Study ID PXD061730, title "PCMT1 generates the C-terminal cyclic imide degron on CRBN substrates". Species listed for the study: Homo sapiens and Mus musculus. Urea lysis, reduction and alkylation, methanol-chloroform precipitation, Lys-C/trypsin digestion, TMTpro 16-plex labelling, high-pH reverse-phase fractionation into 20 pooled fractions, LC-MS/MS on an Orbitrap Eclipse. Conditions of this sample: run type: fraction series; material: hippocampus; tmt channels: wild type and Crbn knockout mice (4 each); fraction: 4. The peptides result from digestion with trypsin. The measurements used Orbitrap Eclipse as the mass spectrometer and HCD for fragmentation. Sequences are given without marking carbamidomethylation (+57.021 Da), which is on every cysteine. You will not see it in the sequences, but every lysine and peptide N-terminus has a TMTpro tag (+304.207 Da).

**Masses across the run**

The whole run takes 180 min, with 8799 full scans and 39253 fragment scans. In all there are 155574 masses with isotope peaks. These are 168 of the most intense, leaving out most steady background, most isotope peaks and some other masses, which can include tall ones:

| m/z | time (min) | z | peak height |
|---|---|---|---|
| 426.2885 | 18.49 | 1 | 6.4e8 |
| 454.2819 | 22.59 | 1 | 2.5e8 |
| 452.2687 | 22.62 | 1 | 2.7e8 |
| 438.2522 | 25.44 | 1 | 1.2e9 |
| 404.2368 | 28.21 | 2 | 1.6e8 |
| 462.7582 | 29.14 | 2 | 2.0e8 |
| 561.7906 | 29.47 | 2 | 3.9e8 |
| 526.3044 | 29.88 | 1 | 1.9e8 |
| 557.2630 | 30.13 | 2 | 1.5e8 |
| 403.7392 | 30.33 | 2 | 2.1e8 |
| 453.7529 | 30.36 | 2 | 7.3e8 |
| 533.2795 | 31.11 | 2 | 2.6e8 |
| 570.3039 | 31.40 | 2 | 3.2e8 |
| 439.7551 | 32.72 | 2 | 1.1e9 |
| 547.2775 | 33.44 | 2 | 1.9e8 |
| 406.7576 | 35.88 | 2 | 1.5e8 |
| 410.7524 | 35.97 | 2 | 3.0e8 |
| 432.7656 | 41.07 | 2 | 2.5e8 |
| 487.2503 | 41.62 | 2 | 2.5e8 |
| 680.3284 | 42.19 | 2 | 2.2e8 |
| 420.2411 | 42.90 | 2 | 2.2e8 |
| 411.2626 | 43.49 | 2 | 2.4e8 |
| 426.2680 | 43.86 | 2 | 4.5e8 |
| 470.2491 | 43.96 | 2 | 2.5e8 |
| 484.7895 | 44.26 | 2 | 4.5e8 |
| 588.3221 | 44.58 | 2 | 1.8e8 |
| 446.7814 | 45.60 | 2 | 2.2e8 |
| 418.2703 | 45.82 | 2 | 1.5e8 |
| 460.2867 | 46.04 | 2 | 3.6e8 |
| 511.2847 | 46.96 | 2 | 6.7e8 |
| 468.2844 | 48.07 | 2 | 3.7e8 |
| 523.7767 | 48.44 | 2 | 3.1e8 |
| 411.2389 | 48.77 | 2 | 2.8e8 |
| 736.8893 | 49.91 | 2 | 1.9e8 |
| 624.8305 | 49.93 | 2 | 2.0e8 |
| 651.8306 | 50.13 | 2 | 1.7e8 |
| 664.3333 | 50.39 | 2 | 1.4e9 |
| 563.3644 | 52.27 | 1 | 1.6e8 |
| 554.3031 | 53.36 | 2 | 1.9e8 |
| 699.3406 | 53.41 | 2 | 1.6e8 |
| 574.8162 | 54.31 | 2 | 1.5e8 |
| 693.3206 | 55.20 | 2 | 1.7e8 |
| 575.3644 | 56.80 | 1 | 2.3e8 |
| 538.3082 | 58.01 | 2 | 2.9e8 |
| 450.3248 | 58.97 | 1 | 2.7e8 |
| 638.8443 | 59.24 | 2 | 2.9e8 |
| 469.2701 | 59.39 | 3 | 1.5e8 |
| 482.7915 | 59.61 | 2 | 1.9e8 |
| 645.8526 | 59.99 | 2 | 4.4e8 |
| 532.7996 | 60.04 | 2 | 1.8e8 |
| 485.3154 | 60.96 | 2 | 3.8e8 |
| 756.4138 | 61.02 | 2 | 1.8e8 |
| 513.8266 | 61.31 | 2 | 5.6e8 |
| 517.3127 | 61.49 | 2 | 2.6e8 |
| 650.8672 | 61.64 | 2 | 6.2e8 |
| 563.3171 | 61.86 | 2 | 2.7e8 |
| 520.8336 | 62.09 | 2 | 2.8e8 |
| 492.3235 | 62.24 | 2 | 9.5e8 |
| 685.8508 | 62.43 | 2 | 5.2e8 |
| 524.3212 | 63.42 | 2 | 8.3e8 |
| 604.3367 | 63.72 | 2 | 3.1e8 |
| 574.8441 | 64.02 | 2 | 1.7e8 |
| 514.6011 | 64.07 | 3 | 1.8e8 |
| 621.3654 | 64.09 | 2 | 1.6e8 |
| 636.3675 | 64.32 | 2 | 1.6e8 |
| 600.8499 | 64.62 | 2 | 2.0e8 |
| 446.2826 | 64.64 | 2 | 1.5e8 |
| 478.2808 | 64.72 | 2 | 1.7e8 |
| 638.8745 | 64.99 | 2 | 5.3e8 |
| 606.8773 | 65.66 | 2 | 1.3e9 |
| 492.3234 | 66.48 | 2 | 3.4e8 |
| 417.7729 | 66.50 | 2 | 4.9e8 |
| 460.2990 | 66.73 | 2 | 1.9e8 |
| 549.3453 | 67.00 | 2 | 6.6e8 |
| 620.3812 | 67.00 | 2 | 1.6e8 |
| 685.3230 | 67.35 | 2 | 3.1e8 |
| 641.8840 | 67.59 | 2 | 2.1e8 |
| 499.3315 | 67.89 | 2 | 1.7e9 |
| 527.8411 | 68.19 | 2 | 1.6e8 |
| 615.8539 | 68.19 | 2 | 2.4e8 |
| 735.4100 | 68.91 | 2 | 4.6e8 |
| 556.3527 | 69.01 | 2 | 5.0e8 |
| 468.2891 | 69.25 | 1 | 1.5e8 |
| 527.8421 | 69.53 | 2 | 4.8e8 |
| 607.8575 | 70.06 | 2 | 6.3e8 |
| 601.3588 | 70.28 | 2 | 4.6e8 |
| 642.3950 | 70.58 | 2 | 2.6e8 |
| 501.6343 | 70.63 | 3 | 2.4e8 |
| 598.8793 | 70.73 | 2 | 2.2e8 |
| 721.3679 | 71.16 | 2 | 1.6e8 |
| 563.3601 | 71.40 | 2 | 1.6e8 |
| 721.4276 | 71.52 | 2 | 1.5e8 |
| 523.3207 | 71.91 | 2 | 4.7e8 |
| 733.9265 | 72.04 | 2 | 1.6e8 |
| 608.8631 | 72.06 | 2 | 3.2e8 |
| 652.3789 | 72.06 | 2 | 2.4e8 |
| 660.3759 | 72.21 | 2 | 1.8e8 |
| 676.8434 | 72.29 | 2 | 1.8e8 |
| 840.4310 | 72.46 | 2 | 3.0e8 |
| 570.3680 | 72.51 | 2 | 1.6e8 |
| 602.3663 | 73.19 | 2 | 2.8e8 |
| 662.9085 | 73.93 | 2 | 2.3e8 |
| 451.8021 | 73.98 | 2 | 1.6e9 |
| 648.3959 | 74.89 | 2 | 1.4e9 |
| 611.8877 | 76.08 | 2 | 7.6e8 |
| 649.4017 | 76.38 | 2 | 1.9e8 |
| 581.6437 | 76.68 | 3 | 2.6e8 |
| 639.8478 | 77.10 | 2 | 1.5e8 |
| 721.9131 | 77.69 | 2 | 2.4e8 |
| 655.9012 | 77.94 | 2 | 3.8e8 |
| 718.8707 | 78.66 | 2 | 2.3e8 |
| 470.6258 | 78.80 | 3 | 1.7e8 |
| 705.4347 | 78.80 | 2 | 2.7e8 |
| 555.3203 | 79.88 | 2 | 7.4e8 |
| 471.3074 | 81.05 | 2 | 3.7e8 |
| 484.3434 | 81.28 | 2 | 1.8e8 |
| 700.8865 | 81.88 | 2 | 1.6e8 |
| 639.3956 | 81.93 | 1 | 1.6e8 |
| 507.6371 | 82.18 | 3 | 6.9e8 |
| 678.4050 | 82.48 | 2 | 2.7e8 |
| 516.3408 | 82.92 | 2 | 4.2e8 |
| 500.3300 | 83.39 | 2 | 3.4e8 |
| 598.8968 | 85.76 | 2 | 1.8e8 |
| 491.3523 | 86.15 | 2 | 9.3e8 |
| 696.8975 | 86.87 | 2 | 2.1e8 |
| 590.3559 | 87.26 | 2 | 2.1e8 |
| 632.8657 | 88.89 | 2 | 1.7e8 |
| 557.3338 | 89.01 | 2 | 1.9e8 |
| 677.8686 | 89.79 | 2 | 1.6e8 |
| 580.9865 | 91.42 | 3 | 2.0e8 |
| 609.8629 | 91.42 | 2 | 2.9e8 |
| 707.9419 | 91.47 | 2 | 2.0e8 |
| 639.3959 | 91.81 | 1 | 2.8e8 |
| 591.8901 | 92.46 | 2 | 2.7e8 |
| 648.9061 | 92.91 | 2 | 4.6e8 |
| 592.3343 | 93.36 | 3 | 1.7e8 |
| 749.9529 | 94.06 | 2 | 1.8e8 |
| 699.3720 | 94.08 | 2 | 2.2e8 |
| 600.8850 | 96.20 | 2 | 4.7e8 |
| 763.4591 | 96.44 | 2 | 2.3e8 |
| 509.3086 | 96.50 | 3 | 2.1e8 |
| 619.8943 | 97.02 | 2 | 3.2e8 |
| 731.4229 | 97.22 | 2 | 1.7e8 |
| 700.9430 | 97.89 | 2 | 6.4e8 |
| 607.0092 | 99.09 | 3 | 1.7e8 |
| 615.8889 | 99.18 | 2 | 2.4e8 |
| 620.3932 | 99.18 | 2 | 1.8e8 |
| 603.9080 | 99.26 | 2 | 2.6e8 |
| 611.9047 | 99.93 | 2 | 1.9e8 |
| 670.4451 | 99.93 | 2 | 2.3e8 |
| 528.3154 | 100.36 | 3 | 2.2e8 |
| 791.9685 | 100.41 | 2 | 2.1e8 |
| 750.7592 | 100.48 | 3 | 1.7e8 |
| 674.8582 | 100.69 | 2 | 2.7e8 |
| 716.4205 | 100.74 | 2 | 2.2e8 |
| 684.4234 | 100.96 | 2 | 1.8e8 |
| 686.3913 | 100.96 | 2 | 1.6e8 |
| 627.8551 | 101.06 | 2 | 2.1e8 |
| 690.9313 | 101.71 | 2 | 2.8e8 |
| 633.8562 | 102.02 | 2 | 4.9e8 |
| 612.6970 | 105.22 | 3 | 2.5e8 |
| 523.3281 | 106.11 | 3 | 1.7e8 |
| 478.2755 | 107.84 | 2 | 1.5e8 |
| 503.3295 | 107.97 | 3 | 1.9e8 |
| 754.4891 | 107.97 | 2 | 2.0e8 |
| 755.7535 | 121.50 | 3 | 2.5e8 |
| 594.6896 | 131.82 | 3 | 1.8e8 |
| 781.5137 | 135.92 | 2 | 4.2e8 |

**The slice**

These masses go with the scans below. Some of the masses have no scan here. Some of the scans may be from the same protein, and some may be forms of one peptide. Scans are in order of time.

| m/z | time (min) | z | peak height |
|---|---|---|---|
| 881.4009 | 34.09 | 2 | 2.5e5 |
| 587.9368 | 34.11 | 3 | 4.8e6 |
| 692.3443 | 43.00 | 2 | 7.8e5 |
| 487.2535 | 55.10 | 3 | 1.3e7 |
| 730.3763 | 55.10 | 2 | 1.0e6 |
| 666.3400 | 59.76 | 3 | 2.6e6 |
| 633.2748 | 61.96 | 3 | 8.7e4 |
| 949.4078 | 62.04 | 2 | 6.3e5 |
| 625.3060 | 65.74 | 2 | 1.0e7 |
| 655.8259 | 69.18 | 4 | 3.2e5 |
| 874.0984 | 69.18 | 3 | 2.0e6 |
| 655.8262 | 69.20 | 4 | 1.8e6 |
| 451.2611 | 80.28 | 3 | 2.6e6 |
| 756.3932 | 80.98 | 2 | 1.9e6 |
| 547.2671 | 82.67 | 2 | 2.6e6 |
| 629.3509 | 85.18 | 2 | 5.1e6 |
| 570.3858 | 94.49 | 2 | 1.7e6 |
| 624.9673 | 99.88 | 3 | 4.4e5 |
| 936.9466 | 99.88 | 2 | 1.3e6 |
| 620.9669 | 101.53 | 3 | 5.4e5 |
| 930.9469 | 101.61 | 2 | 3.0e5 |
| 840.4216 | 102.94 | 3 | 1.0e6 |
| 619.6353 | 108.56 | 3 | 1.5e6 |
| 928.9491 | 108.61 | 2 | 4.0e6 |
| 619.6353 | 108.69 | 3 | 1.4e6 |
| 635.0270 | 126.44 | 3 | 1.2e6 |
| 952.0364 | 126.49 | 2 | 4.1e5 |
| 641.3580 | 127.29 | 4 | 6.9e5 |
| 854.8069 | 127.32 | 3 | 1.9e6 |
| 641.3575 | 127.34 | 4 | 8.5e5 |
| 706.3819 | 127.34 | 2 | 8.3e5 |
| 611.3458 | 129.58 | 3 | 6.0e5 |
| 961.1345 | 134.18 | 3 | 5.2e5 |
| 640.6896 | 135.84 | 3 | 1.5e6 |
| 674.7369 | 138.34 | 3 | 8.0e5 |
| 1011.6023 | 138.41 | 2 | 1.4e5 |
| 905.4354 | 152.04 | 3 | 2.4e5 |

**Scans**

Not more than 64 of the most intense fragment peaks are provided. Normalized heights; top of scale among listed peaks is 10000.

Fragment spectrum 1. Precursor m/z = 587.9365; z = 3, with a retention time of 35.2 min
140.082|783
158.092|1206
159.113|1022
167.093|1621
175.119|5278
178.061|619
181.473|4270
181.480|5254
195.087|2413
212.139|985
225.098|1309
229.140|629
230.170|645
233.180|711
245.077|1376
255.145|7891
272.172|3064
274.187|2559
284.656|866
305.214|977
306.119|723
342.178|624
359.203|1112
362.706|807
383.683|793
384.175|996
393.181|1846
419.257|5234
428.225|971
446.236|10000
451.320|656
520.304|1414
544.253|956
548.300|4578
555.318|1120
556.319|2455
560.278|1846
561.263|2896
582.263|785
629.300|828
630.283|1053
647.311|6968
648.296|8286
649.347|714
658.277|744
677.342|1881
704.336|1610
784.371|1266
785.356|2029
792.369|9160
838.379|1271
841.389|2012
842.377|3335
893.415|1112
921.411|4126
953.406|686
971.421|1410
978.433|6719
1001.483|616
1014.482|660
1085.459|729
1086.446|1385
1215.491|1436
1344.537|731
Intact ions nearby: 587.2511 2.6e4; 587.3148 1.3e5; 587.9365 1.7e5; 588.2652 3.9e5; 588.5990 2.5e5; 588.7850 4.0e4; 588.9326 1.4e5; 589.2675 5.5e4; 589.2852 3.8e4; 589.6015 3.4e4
Fragment matches:
446.236  y4
792.369  b4
255.145  y2-NH3
647.311  y6
978.433  b6
175.119  y1
419.257  b1
548.300  b2
921.411  b5
272.172  y2
195.087  internal-GH
841.389  y8
677.342  b3
560.278  y5
167.093  internal-GH-CO
520.304  a2
245.077  internal-ED
225.098  internal-HS
784.371  y7
158.092  y1-NH3
359.203  y3
893.415  a5
630.283  y6-NH3
384.175  y7-NH3 2+
305.214  tag ion
428.225  y4-H2O
629.300  y6-H2O
383.683  y7-H2O 2+
582.263  p-NH3 3+
1085.459  y10
649.347  a3
953.406  y9-NH3
342.178  y3-NH3
Shortlist:
1. NEEDEGHSNSSPR | 99%

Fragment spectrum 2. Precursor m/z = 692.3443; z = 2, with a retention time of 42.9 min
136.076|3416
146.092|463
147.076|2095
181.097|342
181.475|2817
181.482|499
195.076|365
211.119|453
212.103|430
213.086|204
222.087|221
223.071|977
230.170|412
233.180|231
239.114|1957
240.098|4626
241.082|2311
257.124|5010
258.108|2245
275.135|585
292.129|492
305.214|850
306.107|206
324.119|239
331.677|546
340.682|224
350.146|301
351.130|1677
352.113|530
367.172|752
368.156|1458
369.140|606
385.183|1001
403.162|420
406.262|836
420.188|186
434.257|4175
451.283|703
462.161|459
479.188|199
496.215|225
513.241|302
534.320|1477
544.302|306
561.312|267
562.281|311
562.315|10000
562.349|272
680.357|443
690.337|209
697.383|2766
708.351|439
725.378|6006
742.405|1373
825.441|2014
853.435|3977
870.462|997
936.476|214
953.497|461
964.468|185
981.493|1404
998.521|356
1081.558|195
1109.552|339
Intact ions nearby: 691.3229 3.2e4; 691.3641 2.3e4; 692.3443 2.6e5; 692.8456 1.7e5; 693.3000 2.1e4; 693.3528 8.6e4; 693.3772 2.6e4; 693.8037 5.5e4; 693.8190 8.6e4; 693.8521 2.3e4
Fragment matches:
562.315  b2
725.378  b3
257.124  y2-H2O
434.257  b1
853.435  b4
136.076  imm. Y
697.383  a3
258.108  y2-NH3
147.076  y1
825.441  a4
534.320  a2
981.493  b5
385.183  y3-H2O
305.214  tag ion
406.262  a1
275.135  y2
292.129  internal-QY
953.497  a5
708.351  b3-NH3
1109.552  b6
544.302  b2-H2O
513.241  y4-H2O
1081.558  a6
420.188  internal-QYQ
964.468  b5-NH3
Shortlist:
1. EQYQQQQQ | 99%

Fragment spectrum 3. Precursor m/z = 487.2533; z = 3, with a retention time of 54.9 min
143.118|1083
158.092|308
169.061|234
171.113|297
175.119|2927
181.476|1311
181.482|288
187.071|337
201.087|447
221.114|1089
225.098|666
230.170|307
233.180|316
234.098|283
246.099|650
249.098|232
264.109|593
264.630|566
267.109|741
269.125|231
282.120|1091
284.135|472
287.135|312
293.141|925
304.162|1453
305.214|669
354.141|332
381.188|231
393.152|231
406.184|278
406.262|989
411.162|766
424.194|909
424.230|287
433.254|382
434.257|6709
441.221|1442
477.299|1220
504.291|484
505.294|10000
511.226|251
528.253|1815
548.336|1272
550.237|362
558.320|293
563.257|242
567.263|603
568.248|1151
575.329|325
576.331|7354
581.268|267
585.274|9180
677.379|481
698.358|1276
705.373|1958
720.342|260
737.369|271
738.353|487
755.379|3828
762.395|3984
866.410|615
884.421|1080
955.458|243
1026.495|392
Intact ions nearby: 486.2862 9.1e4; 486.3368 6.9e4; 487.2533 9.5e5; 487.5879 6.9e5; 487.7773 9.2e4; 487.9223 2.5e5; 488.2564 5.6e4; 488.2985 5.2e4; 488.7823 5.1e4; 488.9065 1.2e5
Fragment matches:
505.294  b2
585.274  y5
576.331  b3
434.257  b1
762.395  b5
755.379  y7
175.119  y1
705.373  b4
528.253  y4
304.162  y2
441.221  y3
698.358  y6
548.336  a3
477.299  a2
568.248  y5-NH3
282.120  internal-GSH
221.114  y3 2+
143.118  internal-GL-CO
884.421  y8
406.262  a1
293.141  y5 2+
424.194  y3-NH3
411.162  internal-GSHE
267.109  internal-HE
305.214  tag ion
225.098  internal-SH
866.410  y8-H2O
567.263  y5-H2O
264.109  internal-GSH-H2O
264.630  y4 2+
738.353  y7-NH3
677.379  a4
284.135  y5-H2O 2+
201.087  internal-AE
1026.495  y10
187.071  internal-EG
354.141  internal-SHE
287.135  y2-NH3
158.092  y1-NH3
171.113  internal-GL
558.320  b3-H2O
737.369  y7-H2O
511.226  y4-NH3
955.458  y9
169.061  internal-EG-H2O
249.098  internal-HE-H2O
Shortlist:
1. EAAEGLGSHER | 99%

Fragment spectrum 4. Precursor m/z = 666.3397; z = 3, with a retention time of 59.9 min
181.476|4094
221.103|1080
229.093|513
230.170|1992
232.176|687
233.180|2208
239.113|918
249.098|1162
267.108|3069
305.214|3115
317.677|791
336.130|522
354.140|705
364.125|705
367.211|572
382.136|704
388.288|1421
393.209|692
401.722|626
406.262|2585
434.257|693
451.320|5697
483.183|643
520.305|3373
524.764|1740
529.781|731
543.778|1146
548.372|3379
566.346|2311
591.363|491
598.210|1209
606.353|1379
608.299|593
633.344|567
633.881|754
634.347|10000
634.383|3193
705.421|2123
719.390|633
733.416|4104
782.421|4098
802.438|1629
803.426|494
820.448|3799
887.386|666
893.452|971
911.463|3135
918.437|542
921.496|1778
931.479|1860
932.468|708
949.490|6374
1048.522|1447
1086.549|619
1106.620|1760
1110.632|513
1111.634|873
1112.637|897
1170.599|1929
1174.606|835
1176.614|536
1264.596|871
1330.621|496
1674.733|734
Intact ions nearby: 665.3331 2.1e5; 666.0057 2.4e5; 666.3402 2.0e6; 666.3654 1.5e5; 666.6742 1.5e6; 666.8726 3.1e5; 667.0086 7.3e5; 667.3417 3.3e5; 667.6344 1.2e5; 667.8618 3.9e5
Fragment matches:
634.347  b3
949.490  b6
451.320  y1
733.416  b4
782.421  y4
820.448  b5
520.305  b2
911.463  y5
305.214  tag ion
267.108  internal-EH
406.262  b1
566.346  y2
705.421  a4
931.479  b6-H2O
921.496  a6
524.764  y6 2+
802.438  b5-H2O
1048.522  y6
606.353  a3
249.098  internal-EH-H2O
543.778  b7 2+
893.452  y5-H2O
239.113  internal-EH-CO
1264.596  y8
932.468  b6-NH3
354.140  internal-SEH
364.125  internal-HED-H2O
382.136  internal-HED
483.183  internal-SEHE
1086.549  b7
608.299  b8 2+
336.130  internal-SEH-H2O
229.093  internal-NN
1330.621  b9
803.426  b5-NH3
Shortlist:
1. TNNVSEHEDTDK | 99%

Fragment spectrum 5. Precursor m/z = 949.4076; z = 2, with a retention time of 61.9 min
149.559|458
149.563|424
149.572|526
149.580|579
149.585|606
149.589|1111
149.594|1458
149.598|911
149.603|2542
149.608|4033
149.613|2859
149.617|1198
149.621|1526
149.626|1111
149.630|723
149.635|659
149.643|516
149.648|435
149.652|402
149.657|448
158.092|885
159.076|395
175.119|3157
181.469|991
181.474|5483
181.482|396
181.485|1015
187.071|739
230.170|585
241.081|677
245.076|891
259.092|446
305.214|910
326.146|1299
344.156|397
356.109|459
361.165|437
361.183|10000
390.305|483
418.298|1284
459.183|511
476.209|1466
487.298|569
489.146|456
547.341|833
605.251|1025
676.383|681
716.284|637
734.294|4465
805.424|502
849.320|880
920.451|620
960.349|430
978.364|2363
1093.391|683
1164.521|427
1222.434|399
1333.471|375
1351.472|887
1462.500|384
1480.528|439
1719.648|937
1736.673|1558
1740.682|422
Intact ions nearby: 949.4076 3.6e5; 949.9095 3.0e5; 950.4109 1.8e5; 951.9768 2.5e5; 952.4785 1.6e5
Fragment matches:
361.183  y3
734.294  y6
175.119  y1
978.364  y8
476.209  y4
418.298  b1
605.251  y5
305.214  tag ion
245.076  internal-ED
1351.472  y11
158.092  y1-NH3
849.320  y7
547.341  b2
187.071  internal-GE
1093.391  y9
676.383  b3
241.081  internal-EE-H2O
716.284  y6-H2O
920.451  b5
459.183  y4-NH3
805.424  b4
390.305  a1
489.146  internal-EDED
259.092  internal-EE
1480.528  y12
960.349  y8-H2O
1164.521  b7
1222.434  y10
344.156  y3-NH3
159.076  internal-GE-CO
1462.500  y12-H2O
1333.471  y11-H2O
Shortlist:
1. LEEEDEDEEDGER | 99%

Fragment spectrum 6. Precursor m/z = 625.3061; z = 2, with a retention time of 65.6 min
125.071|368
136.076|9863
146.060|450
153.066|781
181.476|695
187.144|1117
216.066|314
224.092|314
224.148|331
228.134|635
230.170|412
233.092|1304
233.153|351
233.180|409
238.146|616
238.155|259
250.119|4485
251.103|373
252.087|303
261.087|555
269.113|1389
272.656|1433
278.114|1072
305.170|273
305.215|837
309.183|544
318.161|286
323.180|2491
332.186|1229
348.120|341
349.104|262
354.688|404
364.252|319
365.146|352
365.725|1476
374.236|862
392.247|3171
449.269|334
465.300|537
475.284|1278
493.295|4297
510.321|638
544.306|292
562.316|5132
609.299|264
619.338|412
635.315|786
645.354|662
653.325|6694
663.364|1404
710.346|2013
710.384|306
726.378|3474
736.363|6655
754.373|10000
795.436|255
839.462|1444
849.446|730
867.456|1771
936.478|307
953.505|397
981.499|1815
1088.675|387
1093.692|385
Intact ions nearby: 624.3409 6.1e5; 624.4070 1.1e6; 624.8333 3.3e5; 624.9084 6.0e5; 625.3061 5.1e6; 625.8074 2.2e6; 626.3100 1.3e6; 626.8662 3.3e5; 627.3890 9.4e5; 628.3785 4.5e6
Fragment matches:
754.373  b4
136.076  imm. Y
653.325  b3
736.363  b4-H2O
250.119  internal-NY-CO
493.295  b2
726.378  a4
392.247  b1
981.499  b6
867.456  b5
839.462  a5
269.113  y2
475.284  b2-H2O
278.114  internal-NY
305.215  tag ion
635.315  b3-H2O
849.446  b5-H2O
228.134  internal-IN
465.300  a2
953.505  a6
251.103  y2-H2O
365.146  y3-H2O
364.252  a1
Shortlist:
1. STCTINYS | 99%

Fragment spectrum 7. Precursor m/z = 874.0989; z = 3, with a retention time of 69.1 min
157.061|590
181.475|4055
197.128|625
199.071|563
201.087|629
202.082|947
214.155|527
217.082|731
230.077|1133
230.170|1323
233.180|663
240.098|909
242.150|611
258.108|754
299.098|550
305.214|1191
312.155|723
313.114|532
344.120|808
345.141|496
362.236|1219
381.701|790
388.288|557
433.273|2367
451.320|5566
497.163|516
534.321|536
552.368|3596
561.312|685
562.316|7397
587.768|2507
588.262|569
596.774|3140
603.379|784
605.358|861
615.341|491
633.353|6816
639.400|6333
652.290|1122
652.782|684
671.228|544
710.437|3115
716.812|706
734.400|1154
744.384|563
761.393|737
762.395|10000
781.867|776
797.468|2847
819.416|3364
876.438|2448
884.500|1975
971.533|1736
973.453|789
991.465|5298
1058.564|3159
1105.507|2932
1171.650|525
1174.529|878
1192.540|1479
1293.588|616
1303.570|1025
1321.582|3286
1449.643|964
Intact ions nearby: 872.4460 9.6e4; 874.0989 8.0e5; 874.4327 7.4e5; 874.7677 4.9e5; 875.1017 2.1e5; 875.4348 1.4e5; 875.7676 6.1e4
Fragment matches:
762.395  b5
562.316  b3
633.353  b4
639.400  y3
451.320  y1
991.465  b8
552.368  y2
819.416  b6
1321.582  b11
1058.564  y8
710.437  y4
1105.507  b9
797.468  y5
876.438  b7
433.273  b2
884.500  y6
971.533  y7
1192.540  b10
362.236  b1
305.214  tag ion
734.400  a5
230.077  internal-DN
1303.570  b11-H2O
1449.643  b12
202.082  internal-NS
240.098  internal-EQ-H2O
1174.529  b10-H2O
605.358  a4
344.120  internal-GGDN
973.453  b8-H2O
258.108  internal-EQ
217.082  internal-SE
201.087  internal-AE
1293.588  a11
242.150  internal-QL
744.384  b5-H2O
199.071  internal-SE-H2O
534.321  a3
214.155  internal-QL-CO
1171.650  y9
345.141  internal-SEQ
615.341  b4-H2O
Shortlist:
1. GAEAEGGDNSEQLSSSSASTK | 99%

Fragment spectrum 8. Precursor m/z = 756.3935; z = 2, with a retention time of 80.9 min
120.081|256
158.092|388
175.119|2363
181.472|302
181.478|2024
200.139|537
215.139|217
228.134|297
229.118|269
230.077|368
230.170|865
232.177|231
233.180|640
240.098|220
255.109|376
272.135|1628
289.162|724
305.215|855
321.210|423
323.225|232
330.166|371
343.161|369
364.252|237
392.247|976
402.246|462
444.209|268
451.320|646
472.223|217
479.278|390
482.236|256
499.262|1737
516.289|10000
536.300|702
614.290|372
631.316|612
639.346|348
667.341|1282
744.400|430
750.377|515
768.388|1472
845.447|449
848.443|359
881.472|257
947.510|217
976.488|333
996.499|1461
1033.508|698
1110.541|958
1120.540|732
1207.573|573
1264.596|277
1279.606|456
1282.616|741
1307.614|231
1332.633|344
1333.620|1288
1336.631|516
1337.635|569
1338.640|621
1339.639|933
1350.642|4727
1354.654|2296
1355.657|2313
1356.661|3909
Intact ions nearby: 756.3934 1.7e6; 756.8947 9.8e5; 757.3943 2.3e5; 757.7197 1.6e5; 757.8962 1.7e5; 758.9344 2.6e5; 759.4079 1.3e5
Fragment matches:
516.289  y4
175.119  y1
499.262  y4-NH3
272.135  y2-NH3
768.388  b5
996.499  b7
667.341  b4
392.247  b1
1110.541  b8
305.215  tag ion
1120.540  y10
289.162  y2
536.300  b3
1033.508  y9
631.316  y5
200.139  internal-NI-CO
750.377  b5-H2O
402.246  y3
845.447  y7
744.400  y6
479.278  b2
158.092  y1-NH3
614.290  y5-NH3
330.166  internal-TLD
343.161  internal-LDN
230.077  internal-DN
639.346  a4
976.488  y8
228.134  internal-NI
229.118  internal-LD
444.209  internal-TLDN
881.472  b6
364.252  a1
215.139  internal-TL
Shortlist:
1. SSGMTLDNINR | 99%

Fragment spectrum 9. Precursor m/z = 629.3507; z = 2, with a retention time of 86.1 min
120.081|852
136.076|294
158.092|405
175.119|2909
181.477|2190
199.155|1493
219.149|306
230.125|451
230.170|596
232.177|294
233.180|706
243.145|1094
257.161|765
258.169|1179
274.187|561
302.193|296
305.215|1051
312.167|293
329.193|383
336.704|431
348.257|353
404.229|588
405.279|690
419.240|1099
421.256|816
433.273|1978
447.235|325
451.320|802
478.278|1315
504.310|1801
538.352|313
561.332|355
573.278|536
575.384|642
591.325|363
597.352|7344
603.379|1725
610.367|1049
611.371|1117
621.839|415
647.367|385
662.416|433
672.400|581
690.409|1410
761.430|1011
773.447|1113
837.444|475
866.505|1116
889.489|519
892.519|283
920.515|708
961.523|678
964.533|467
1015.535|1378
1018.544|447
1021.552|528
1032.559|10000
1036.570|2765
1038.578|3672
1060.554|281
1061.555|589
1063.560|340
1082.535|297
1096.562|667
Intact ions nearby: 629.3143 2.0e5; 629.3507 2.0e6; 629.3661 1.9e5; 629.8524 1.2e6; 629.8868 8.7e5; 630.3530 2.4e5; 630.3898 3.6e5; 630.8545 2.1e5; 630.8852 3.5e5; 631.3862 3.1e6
Fragment matches:
597.352  p-CH4SO 2+
175.119  y1
433.273  b1
504.310  b2
603.379  b3
690.409  b4
773.447  b5-CH4SO
305.215  tag ion
761.430  y7-CH4SO
120.081  imm. F
421.256  y3
257.161  y2-NH3
920.515  b6-CH4SO
405.279  a1
575.384  a3
404.229  y3-NH3
672.400  b4-H2O
274.187  y2
837.444  b5
662.416  a4
158.092  y1-NH3
591.325  y5-CH4SO
Shortlist:
1. QAVSM(+15.99)FVR | 99%

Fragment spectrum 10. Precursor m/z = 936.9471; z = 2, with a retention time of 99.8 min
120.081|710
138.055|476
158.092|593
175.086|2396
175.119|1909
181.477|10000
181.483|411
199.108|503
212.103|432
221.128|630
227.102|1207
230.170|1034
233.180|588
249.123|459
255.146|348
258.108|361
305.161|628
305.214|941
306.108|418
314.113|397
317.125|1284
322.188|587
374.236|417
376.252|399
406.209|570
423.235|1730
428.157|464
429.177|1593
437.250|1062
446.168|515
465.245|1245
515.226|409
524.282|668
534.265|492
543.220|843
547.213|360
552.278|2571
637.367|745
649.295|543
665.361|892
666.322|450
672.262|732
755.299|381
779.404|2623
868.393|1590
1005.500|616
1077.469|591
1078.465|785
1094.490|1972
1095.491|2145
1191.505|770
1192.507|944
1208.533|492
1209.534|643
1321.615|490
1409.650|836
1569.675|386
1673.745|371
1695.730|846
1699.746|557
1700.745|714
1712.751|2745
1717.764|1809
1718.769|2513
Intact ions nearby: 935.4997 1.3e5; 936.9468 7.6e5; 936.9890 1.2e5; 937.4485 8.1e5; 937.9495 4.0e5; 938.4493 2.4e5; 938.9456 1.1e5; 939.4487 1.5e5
Fragment matches:
779.404  b4
552.278  b2
1095.491  y8 iso1
1094.490  y8
175.119  y1
423.235  y3
429.177  internal-PEW(+15.99)
868.393  y6
465.245  b1
437.250  a1
1192.507  y9-NH3 iso1
305.214  tag ion
665.361  b3
543.220  internal-NPEW(+15.99)
1078.465  y8-NH3 iso1
1191.505  y9-NH3
637.367  a3
672.262  internal-PEW(+15.99)NE
120.081  imm. F
524.282  a2
1209.534  y9 iso1
305.161  y2-NH3
1005.500  b6
158.092  y1-NH3
1077.469  y8-NH3
322.188  y2
406.209  y3-NH3
649.295  y5-NH3
446.168  internal-EW(+15.99)N
534.265  b2-H2O
1208.533  y9
1321.615  b8
428.157  internal-EW(+15.99)N-H2O
666.322  y5
547.213  internal-W(+15.99)NET
Shortlist:
1. CSLNPEW(+15.99)NETFR | 90%

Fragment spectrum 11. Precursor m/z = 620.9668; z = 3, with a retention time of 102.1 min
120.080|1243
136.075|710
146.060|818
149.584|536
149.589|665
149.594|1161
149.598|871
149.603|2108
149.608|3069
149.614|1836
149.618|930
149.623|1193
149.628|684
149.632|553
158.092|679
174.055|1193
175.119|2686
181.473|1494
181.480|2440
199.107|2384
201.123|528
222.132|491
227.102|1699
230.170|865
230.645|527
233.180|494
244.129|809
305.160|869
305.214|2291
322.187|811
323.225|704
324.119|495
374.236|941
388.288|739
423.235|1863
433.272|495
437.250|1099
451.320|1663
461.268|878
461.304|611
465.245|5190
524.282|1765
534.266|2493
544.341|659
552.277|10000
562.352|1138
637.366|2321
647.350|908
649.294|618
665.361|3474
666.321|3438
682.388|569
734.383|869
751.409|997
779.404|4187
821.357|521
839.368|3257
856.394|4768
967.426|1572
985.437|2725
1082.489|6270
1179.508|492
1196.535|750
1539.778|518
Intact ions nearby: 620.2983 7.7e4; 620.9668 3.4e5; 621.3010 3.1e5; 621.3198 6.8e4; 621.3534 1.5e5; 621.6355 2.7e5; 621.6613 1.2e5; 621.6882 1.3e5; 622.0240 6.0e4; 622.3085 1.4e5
Compared with scan 10, the neutral mass is about 12.00 Da lighter. Shared peaks include that scan's b1, b2, b3, b4, y1, y2, y3 and y5. Moved by the same mass: scan 10's y6 to 856.394, y8 to 1082.489, y9 to 1196.535.
Fragment matches:
552.277  b2
1082.489  y8
465.245  b1
856.394  y6
779.404  b4
665.361  b3
666.321  y5
839.368  y6-NH3
985.437  y7
175.119  y1
534.266  b2-H2O
199.107  internal-PE-CO
637.366  a3
305.214  tag ion
423.235  y3
524.282  a2
227.102  internal-PE
967.426  y7-H2O
120.080  imm. F
437.250  a1
751.409  a4
647.350  b3-H2O
305.160  y2-NH3
322.187  y2
1196.535  y9
158.092  y1-NH3
649.294  y5-NH3
201.123  internal-SL
1179.508  y9-NH3
Shortlist:
1. CSLNPEW(+3.99)NETFR | 90%

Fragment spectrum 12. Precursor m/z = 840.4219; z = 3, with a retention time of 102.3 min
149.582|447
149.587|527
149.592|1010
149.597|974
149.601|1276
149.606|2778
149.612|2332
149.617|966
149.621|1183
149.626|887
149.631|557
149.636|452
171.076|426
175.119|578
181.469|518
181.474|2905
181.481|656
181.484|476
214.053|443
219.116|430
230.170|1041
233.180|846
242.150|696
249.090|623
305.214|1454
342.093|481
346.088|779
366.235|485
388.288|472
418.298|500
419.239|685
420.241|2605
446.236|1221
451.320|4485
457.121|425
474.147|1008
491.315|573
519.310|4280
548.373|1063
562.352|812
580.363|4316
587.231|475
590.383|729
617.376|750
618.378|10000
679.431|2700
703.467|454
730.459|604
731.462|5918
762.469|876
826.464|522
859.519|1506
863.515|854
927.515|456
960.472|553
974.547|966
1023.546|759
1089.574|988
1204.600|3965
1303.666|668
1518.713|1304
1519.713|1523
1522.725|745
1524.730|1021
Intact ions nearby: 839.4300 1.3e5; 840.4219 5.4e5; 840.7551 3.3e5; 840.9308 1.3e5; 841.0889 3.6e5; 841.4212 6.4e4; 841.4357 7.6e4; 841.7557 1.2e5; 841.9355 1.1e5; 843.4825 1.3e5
Fragment matches:
618.378  b3
731.462  b4
451.320  y1
580.363  y2
519.310  b2
1204.600  b8
679.431  y3
420.241  b1
859.519  b5
305.214  tag ion
474.147  internal-QDDD
1089.574  b7
974.547  b6
762.469  y4-CH4SO
863.515  y5-CH4SO
562.352  y2-H2O
346.088  internal-DDD
1023.546  y6-CH4SO
590.383  a3
242.150  internal-IQ
1303.666  b9
249.090  internal-TM(+15.99)
491.315  a2
826.464  y4
927.515  y5
703.467  a4
Shortlist:
1. DVVIQDDDVECTM(+15.99)VEK | 99%

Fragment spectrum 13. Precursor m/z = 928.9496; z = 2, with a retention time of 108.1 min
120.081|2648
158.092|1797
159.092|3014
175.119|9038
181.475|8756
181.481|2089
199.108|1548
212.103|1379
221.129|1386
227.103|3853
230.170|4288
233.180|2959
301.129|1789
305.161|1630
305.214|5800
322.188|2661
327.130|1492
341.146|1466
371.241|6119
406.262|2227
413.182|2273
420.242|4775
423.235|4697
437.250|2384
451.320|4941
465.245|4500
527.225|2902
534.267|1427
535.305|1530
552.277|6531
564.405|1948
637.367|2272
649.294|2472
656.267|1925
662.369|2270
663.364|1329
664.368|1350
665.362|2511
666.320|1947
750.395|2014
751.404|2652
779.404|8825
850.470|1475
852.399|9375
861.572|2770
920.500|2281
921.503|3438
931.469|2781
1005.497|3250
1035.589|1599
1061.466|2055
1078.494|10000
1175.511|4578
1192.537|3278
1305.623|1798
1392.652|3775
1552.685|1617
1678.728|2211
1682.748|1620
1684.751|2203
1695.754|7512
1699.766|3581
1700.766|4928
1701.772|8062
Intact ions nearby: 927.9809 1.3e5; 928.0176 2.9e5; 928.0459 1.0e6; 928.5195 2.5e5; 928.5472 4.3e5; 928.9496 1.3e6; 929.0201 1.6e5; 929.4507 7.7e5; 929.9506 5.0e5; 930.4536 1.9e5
Compared with scan 11, this peptide measures about 3.99 Da lighter. Recurring here: scan 11's b1, b2, b3, b4, y1, y2, y3 and y5. Shifted by that mass: that scan's y6 to 852.399, y8 to 1078.494, y9 to 1192.537.
Fragment matches:
1078.494  y8
852.399  y6
175.119  y1
779.404  b4
552.277  b2
305.214  tag ion
423.235  y3
1175.511  y9-NH3
465.245  b1
227.103  internal-PE
1392.652  y11
1192.537  y9
1005.497  b6
159.092  imm. W
527.225  internal-NPEW
322.188  y2
751.404  a4
120.081  imm. F
665.362  b3
649.294  y5-NH3
437.250  a1
413.182  internal-PEW
637.367  a3
1061.466  y8-NH3
666.320  y5
656.267  internal-PEWNE
1305.623  b8
158.092  y1-NH3
301.129  internal-WN
305.161  y2-NH3
199.108  internal-PE-CO
341.146  internal-NPE
534.267  b2-H2O
212.103  internal-NP
Shortlist:
1. CSLNPEWNETFR | 99%

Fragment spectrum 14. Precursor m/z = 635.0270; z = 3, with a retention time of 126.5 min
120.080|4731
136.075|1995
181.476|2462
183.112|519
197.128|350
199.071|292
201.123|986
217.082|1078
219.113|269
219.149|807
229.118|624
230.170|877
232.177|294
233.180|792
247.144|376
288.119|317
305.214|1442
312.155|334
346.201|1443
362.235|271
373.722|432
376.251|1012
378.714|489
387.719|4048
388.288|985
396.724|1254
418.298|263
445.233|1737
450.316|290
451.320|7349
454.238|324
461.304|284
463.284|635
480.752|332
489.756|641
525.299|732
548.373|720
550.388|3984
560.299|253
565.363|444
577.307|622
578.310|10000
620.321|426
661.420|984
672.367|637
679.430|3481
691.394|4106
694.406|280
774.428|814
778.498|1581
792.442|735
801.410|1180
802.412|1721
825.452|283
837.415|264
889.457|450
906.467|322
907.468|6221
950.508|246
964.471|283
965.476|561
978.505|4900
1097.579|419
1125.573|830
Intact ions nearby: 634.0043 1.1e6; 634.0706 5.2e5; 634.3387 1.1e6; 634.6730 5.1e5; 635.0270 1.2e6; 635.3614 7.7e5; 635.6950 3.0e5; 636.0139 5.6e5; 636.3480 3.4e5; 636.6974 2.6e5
Fragment matches:
578.310  b3
451.320  y1
907.468  b6
978.505  b7
120.080  imm. F
691.394  b4
550.388  y2
679.430  y3
778.498  y4
305.214  tag ion
217.082  internal-TD
376.251  b1
201.123  internal-DL-CO
661.420  y3-H2O
1125.573  b8
774.428  b5-H2O
219.149  internal-FV-CO
792.442  b5
463.284  b2
229.118  internal-DL
889.457  b6-H2O
1097.579  a8
247.144  internal-FV
288.119  internal-TDA
199.071  internal-TD-H2O
219.113  internal-AF
560.299  b3-H2O
950.508  a7
Shortlist:
1. ASDLTDAFVEVK | 99%
Further peaks fit a co-eluting peptide: GYFEYIEENK [z=3] - b2 525.299, y2 565.363, b3 672.367, y3 694.406, b4 801.410, b5 964.471

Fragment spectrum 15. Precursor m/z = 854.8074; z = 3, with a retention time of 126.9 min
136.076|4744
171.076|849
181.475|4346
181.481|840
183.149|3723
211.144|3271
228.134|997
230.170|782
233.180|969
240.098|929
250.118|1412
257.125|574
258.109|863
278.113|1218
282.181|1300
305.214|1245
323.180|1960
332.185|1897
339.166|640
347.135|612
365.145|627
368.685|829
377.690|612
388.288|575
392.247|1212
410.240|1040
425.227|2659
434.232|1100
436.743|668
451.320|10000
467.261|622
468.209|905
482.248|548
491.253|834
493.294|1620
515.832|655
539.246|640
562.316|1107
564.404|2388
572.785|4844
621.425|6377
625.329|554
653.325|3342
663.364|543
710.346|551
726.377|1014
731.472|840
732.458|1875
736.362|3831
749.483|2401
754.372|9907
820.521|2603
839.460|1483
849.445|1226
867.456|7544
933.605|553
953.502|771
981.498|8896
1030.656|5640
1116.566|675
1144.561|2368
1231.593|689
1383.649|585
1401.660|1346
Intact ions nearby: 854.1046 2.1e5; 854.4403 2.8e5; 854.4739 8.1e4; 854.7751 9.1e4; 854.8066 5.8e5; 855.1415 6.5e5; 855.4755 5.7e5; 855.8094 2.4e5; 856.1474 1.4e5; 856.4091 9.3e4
Against scan 6, the neutral mass is about 1312.80 Da heavier. The peaks in common include that scan's b1, b2, b3, b4, b5 and b6.
Fragment matches:
451.320  y1
754.372  b4
981.498  b6
867.456  b5
621.425  y3
1030.656  y7
136.076  imm. Y
736.362  b4-H2O
183.149  internal-LP-CO
653.325  b3
211.144  internal-LP
820.521  y5
749.483  y4
564.404  y2
1144.561  b7
732.458  y4-NH3
493.294  b2
839.460  a5
250.118  internal-NY-CO
1401.660  b10-H2O
282.181  internal-PLA
305.214  tag ion
849.445  b5-H2O
278.113  internal-NY
392.247  b1
410.240  internal-PLAQ
726.377  a4
228.134  internal-IN
731.472  y4-H2O
953.502  a6
1231.593  b8
1116.566  a7
515.832  y7 2+
365.145  internal-NYS
467.261  internal-PLAQG
347.135  internal-NYS-H2O
257.125  internal-AQG
625.329  a3
933.605  y6
Shortlist:
1. STCTINYSTSLPLAQGIK | 99%

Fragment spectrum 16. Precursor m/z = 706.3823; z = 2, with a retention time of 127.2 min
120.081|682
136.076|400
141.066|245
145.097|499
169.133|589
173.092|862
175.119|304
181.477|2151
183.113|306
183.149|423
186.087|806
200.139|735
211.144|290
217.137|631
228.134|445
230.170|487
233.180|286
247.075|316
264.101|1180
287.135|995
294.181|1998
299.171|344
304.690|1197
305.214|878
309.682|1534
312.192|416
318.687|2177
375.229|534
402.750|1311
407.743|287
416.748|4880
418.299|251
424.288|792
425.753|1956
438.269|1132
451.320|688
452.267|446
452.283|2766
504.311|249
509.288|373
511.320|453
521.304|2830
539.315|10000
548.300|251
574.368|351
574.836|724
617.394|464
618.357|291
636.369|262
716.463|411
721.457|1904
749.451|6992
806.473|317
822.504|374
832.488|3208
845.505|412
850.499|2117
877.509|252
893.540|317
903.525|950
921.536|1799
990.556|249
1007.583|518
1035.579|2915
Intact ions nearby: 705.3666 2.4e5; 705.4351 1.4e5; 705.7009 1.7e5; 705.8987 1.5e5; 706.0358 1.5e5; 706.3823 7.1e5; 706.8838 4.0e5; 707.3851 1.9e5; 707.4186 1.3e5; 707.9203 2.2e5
Fragment matches:
539.315  b2
749.451  b4
832.488  b5-H2O
1035.579  b7
521.304  b2-H2O
452.283  b1
850.499  b5
294.181  internal-PLT-H2O
721.457  a4
921.536  b6
264.101  y2
287.135  internal-TAN
903.525  b6-H2O
305.214  tag ion
173.092  internal-TA
186.087  internal-AN
424.288  a1
200.139  internal-NL-CO
120.081  imm. F
1007.583  a7
145.097  internal-TA-CO
511.320  a2
228.134  internal-NL
183.149  internal-PL-CO
312.192  internal-PLT
822.504  a5
299.171  internal-ANL
893.540  a6
247.075  y2-NH3
618.357  b3-H2O
211.144  internal-PL
636.369  b3
Shortlist:
1. FSPLTANLMN | 99%

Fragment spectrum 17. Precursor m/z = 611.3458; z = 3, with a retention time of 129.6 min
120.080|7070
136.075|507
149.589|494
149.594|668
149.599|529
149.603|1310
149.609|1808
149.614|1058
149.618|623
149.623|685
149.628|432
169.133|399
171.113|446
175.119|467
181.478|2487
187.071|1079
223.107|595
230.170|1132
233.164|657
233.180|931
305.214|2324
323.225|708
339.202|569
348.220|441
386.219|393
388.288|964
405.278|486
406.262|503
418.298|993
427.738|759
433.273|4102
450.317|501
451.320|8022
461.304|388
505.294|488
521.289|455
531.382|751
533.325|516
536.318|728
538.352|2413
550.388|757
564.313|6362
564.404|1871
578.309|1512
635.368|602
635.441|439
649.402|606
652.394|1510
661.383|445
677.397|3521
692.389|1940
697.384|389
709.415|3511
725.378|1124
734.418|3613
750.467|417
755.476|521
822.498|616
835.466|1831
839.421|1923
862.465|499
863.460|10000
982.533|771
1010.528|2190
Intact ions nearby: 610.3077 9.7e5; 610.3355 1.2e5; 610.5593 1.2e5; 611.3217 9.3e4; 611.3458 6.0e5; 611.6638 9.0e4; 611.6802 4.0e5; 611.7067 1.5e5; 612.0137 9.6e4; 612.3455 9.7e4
Fragment matches:
863.460  b5
451.320  y1
120.080  imm. F
564.313  b2
433.273  b1
734.418  b4
677.397  b3
709.415  y4
538.352  y2
305.214  tag ion
1010.528  b6
692.389  y4-NH3
835.466  a5
652.394  y3
187.071  internal-GE
982.533  a6
536.318  a2
822.498  y5
649.402  a3
635.368  y3-NH3
405.278  a1
171.113  internal-IG
Shortlist:
1. QMIGEFLGNSK | 99%

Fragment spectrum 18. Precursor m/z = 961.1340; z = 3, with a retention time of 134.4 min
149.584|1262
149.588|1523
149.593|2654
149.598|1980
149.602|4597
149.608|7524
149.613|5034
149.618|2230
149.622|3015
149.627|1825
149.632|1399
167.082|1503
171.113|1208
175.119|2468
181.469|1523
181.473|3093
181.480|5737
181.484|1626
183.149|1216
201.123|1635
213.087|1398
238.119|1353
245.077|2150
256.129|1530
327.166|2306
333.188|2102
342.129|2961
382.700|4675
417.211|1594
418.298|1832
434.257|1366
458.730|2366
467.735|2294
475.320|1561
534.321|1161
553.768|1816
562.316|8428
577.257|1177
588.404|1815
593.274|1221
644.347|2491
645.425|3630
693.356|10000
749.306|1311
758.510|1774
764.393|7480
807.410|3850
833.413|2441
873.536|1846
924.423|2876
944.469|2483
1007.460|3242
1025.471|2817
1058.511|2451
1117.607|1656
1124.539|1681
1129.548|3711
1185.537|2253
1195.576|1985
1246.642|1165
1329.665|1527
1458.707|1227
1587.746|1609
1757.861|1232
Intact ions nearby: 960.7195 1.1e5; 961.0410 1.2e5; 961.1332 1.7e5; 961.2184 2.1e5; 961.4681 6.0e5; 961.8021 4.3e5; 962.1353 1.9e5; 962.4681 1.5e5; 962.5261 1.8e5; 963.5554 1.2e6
Fragment matches:
693.356  b4
562.316  b3
764.393  b5
807.410  y6
1129.548  y9
1007.460  b7-H2O
924.423  b6
1025.471  b7
644.347  y5
944.469  y7
175.119  y1
1058.511  y8
1195.576  b9
1124.539  b8
1587.746  y13
1329.665  y11
434.257  b1
1757.861  y15
1458.707  y12
534.321  a3
Shortlist:
1. EGAMACTVAVEESIANHYNNQIR | 99%

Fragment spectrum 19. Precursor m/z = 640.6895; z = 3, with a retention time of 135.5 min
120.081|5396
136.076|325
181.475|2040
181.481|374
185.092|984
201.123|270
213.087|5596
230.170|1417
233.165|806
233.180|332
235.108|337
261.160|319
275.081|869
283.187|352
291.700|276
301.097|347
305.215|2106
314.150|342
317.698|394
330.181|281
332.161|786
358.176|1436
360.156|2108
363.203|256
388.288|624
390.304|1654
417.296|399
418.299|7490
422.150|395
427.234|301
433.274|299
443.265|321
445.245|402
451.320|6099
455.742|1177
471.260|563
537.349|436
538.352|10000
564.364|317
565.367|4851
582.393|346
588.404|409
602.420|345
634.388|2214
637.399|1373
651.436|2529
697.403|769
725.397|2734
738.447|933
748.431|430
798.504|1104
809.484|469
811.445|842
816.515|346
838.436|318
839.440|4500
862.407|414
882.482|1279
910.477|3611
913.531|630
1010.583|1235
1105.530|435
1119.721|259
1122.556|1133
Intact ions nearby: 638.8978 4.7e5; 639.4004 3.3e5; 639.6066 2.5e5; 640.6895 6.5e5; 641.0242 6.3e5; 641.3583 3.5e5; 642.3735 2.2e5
Fragment matches:
538.352  y2
418.299  b1
451.320  y1
213.087  internal-PD
120.081  imm. F
565.367  b2
839.440  b4
910.477  b5
725.397  b3
651.436  y3
360.156  internal-PDF
305.215  tag ion
390.304  a1
882.482  a5
1010.583  y6
1122.556  b7
798.504  y4
185.092  internal-PD-CO
275.081  internal-CN
811.445  a4
233.165  internal-FI-CO
697.403  a3
913.531  y5
1105.530  b7-NH3
422.150  internal-FCN
261.160  internal-FI
201.123  internal-IS
Shortlist:
1. IFCNAPDFISK | 99%

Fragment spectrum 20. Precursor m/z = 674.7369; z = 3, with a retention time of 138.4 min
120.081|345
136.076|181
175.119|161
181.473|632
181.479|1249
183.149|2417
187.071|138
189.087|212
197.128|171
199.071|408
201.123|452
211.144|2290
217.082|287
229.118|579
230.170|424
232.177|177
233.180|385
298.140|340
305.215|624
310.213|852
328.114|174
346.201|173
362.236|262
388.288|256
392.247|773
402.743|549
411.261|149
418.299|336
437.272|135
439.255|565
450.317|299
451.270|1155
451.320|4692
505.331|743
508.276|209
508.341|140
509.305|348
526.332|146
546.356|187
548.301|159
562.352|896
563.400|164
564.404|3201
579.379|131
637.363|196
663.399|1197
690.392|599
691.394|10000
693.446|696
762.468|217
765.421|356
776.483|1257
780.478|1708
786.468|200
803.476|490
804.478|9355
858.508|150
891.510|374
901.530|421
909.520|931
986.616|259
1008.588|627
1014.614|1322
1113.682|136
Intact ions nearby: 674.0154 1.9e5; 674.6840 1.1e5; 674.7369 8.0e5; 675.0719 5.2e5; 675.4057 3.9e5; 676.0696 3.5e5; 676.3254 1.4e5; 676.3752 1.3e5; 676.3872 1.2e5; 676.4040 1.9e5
Fragment matches:
691.394  b4
804.478  b5
451.320  y1
564.404  y2
183.149  internal-IP-CO
211.144  internal-IP
780.478  y4
1014.614  b7
776.483  a5
663.399  a4
909.520  y5
562.352  b3
310.213  internal-PIV
392.247  b1
505.331  b2
693.446  y3
1008.588  y6
305.215  tag ion
229.118  internal-VE
439.255  internal-PIVE
201.123  internal-VE-CO
901.530  b6
199.071  internal-ES-H2O
891.510  y5-H2O
217.082  internal-ES
986.616  a7
762.468  y4-H2O
189.087  internal-ES-CO
786.468  b5-H2O
187.071  internal-GE
1113.682  b8
Shortlist:
1. SLGEIPIVESEIK | 99%

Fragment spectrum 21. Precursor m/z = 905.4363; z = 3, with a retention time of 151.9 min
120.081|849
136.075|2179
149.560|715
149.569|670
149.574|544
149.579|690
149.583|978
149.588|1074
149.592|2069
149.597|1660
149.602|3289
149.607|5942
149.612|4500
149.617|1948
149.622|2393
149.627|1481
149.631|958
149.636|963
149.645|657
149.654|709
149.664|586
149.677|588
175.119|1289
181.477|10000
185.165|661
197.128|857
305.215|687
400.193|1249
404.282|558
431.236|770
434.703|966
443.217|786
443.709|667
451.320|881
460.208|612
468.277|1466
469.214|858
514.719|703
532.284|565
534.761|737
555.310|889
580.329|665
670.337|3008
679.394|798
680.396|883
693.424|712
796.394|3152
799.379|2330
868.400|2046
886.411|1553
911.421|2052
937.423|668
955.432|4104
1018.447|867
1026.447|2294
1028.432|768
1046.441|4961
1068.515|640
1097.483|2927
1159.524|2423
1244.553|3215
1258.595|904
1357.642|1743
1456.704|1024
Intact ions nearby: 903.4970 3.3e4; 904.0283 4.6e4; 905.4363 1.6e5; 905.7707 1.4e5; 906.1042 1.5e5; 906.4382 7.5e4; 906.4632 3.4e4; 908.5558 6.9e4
Fragment matches:
1046.441  b6
1244.553  y11
796.394  y7
670.337  b3
1097.483  y10
1159.524  b7
799.379  b4
1026.447  y9
136.075  imm. Y
911.421  y8
868.400  b5-H2O
1357.642  p 2+
886.411  b5
468.277  b1
175.119  y1
1456.704  y13
1258.595  b8
555.310  b2
1018.447  a6
120.081  imm. F
431.236  y4
1028.432  b6-H2O
305.215  tag ion
532.284  y5
Shortlist:
1. YSDESCLVVLFADDYTTANAR | 99%

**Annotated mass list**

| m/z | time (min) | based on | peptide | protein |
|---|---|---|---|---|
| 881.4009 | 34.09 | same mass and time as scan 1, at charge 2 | NEEDEGHSNSSPR | Hnrnpd |
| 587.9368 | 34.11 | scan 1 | NEEDEGHSNSSPR | Hnrnpd |
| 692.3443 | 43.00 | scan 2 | EQYQQQQQ | Hnrnpd |
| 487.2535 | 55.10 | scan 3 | EAAEGLGSHER | Capn2 |
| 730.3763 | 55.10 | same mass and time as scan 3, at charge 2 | EAAEGLGSHER | Capn2 |
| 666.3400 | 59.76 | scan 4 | TNNVSEHEDTDK | Copb1 |
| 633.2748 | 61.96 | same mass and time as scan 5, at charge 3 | LEEEDEDEEDGER | Capn2 |
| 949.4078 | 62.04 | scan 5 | LEEEDEDEEDGER | Capn2 |
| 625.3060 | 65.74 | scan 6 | STCTINYS | Aldh7a1 |
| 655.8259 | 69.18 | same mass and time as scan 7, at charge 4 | GAEAEGGDNSEQLSSSSASTK | Iqsec3 |
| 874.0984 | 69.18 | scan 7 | GAEAEGGDNSEQLSSSSASTK | Iqsec3 |
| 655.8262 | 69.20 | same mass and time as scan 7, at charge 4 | GAEAEGGDNSEQLSSSSASTK | Iqsec3 |
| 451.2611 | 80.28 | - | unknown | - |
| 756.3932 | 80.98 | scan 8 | SSGMTLDNINR | Coq7 |
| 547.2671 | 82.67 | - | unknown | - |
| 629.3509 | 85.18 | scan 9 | QAVSM(+15.99)FVR | Aldh7a1 |
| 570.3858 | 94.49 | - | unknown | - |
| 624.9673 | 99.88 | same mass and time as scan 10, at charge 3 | CSLNPEW(+15.99)NETFR | Prkcb |
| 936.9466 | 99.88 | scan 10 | CSLNPEW(+15.99)NETFR | Prkcb |
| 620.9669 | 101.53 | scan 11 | CSLNPEW(+3.99)NETFR | Prkcb |
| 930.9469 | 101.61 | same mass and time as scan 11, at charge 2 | CSLNPEW(+3.99)NETFR | Prkcb |
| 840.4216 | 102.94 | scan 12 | DVVIQDDDVECTM(+15.99)VEK | Prkcb (or a close relative) |
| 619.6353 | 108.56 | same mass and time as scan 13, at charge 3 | CSLNPEWNETFR | Prkcb |
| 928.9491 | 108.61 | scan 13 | CSLNPEWNETFR | Prkcb |
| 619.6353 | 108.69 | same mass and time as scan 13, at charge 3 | CSLNPEWNETFR | Prkcb |
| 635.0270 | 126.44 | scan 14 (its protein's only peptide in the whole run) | ASDLTDAFVEVK | C2cd5 (rests on one peptide) |
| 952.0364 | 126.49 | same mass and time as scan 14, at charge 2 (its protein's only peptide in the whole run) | ASDLTDAFVEVK | C2cd5 (rests on one peptide) |
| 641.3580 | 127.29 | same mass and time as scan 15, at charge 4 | STCTINYSTSLPLAQGIK | Aldh7a1 |
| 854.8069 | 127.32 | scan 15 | STCTINYSTSLPLAQGIK | Aldh7a1 |
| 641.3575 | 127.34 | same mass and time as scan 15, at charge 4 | STCTINYSTSLPLAQGIK | Aldh7a1 |
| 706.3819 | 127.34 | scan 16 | FSPLTANLMN | Atp5po |
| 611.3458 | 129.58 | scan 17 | QMIGEFLGNSK | Iqsec3 |
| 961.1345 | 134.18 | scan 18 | EGAMACTVAVEESIANHYNNQIR | Coq7 |
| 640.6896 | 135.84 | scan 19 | IFCNAPDFISK | Kctd4 |
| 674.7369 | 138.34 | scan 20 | SLGEIPIVESEIK | Copb1 |
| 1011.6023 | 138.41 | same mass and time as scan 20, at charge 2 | SLGEIPIVESEIK | Copb1 |
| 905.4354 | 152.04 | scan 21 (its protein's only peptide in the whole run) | YSDESCLVVLFADDYTTANAR | Rp2 (rests on one peptide) |

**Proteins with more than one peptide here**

- Scans 1 and 2: 2 peptides of Heterogeneous nuclear ribonucleoprotein D0 (Hnrnpd, Q60668). These scans cover residues 73-85 and 261-268 of its 355 residues.
- Scans 3 and 5: 2 peptides of Calpain-2 catalytic subunit (Capn2, O08529). These scans cover residues 13-23 and 391-403 of its 700 residues.
- Scans 4 and 20: 2 peptides of Coatomer subunit beta (Copb1, Q9JIF7). These scans cover residues 367-378 and 482-494 of its 953 residues.
- Scans 6, 9 and 15: 3 peptides of Alpha-aminoadipic semialdehyde dehydrogenase (Aldh7a1, Q9DBF1). These scans cover residues 376-383 and 520-537 of its 539 residues.
- Scans 7 and 17: 2 peptides of IQ motif and SEC7 domain-containing protein 3 (Iqsec3, Q3TES0). These scans cover residues 589-609 and 703-713 of its 1195 residues.
- Scans 8 and 18: 2 peptides of NADPH-dependent 3-demethoxyubiquinone 3-hydroxylase, mitochondrial (Coq7, P97478). These scans cover residues 36-46 and 132-154 of its 217 residues.
- Scans 10, 11, 12 and 13: 2 peptides of Protein kinase C beta type (Prkcb, P68404). These scans cover residues 217-228 and 376-391 of its 671 residues. 1 of the peptides could also come from a close relative.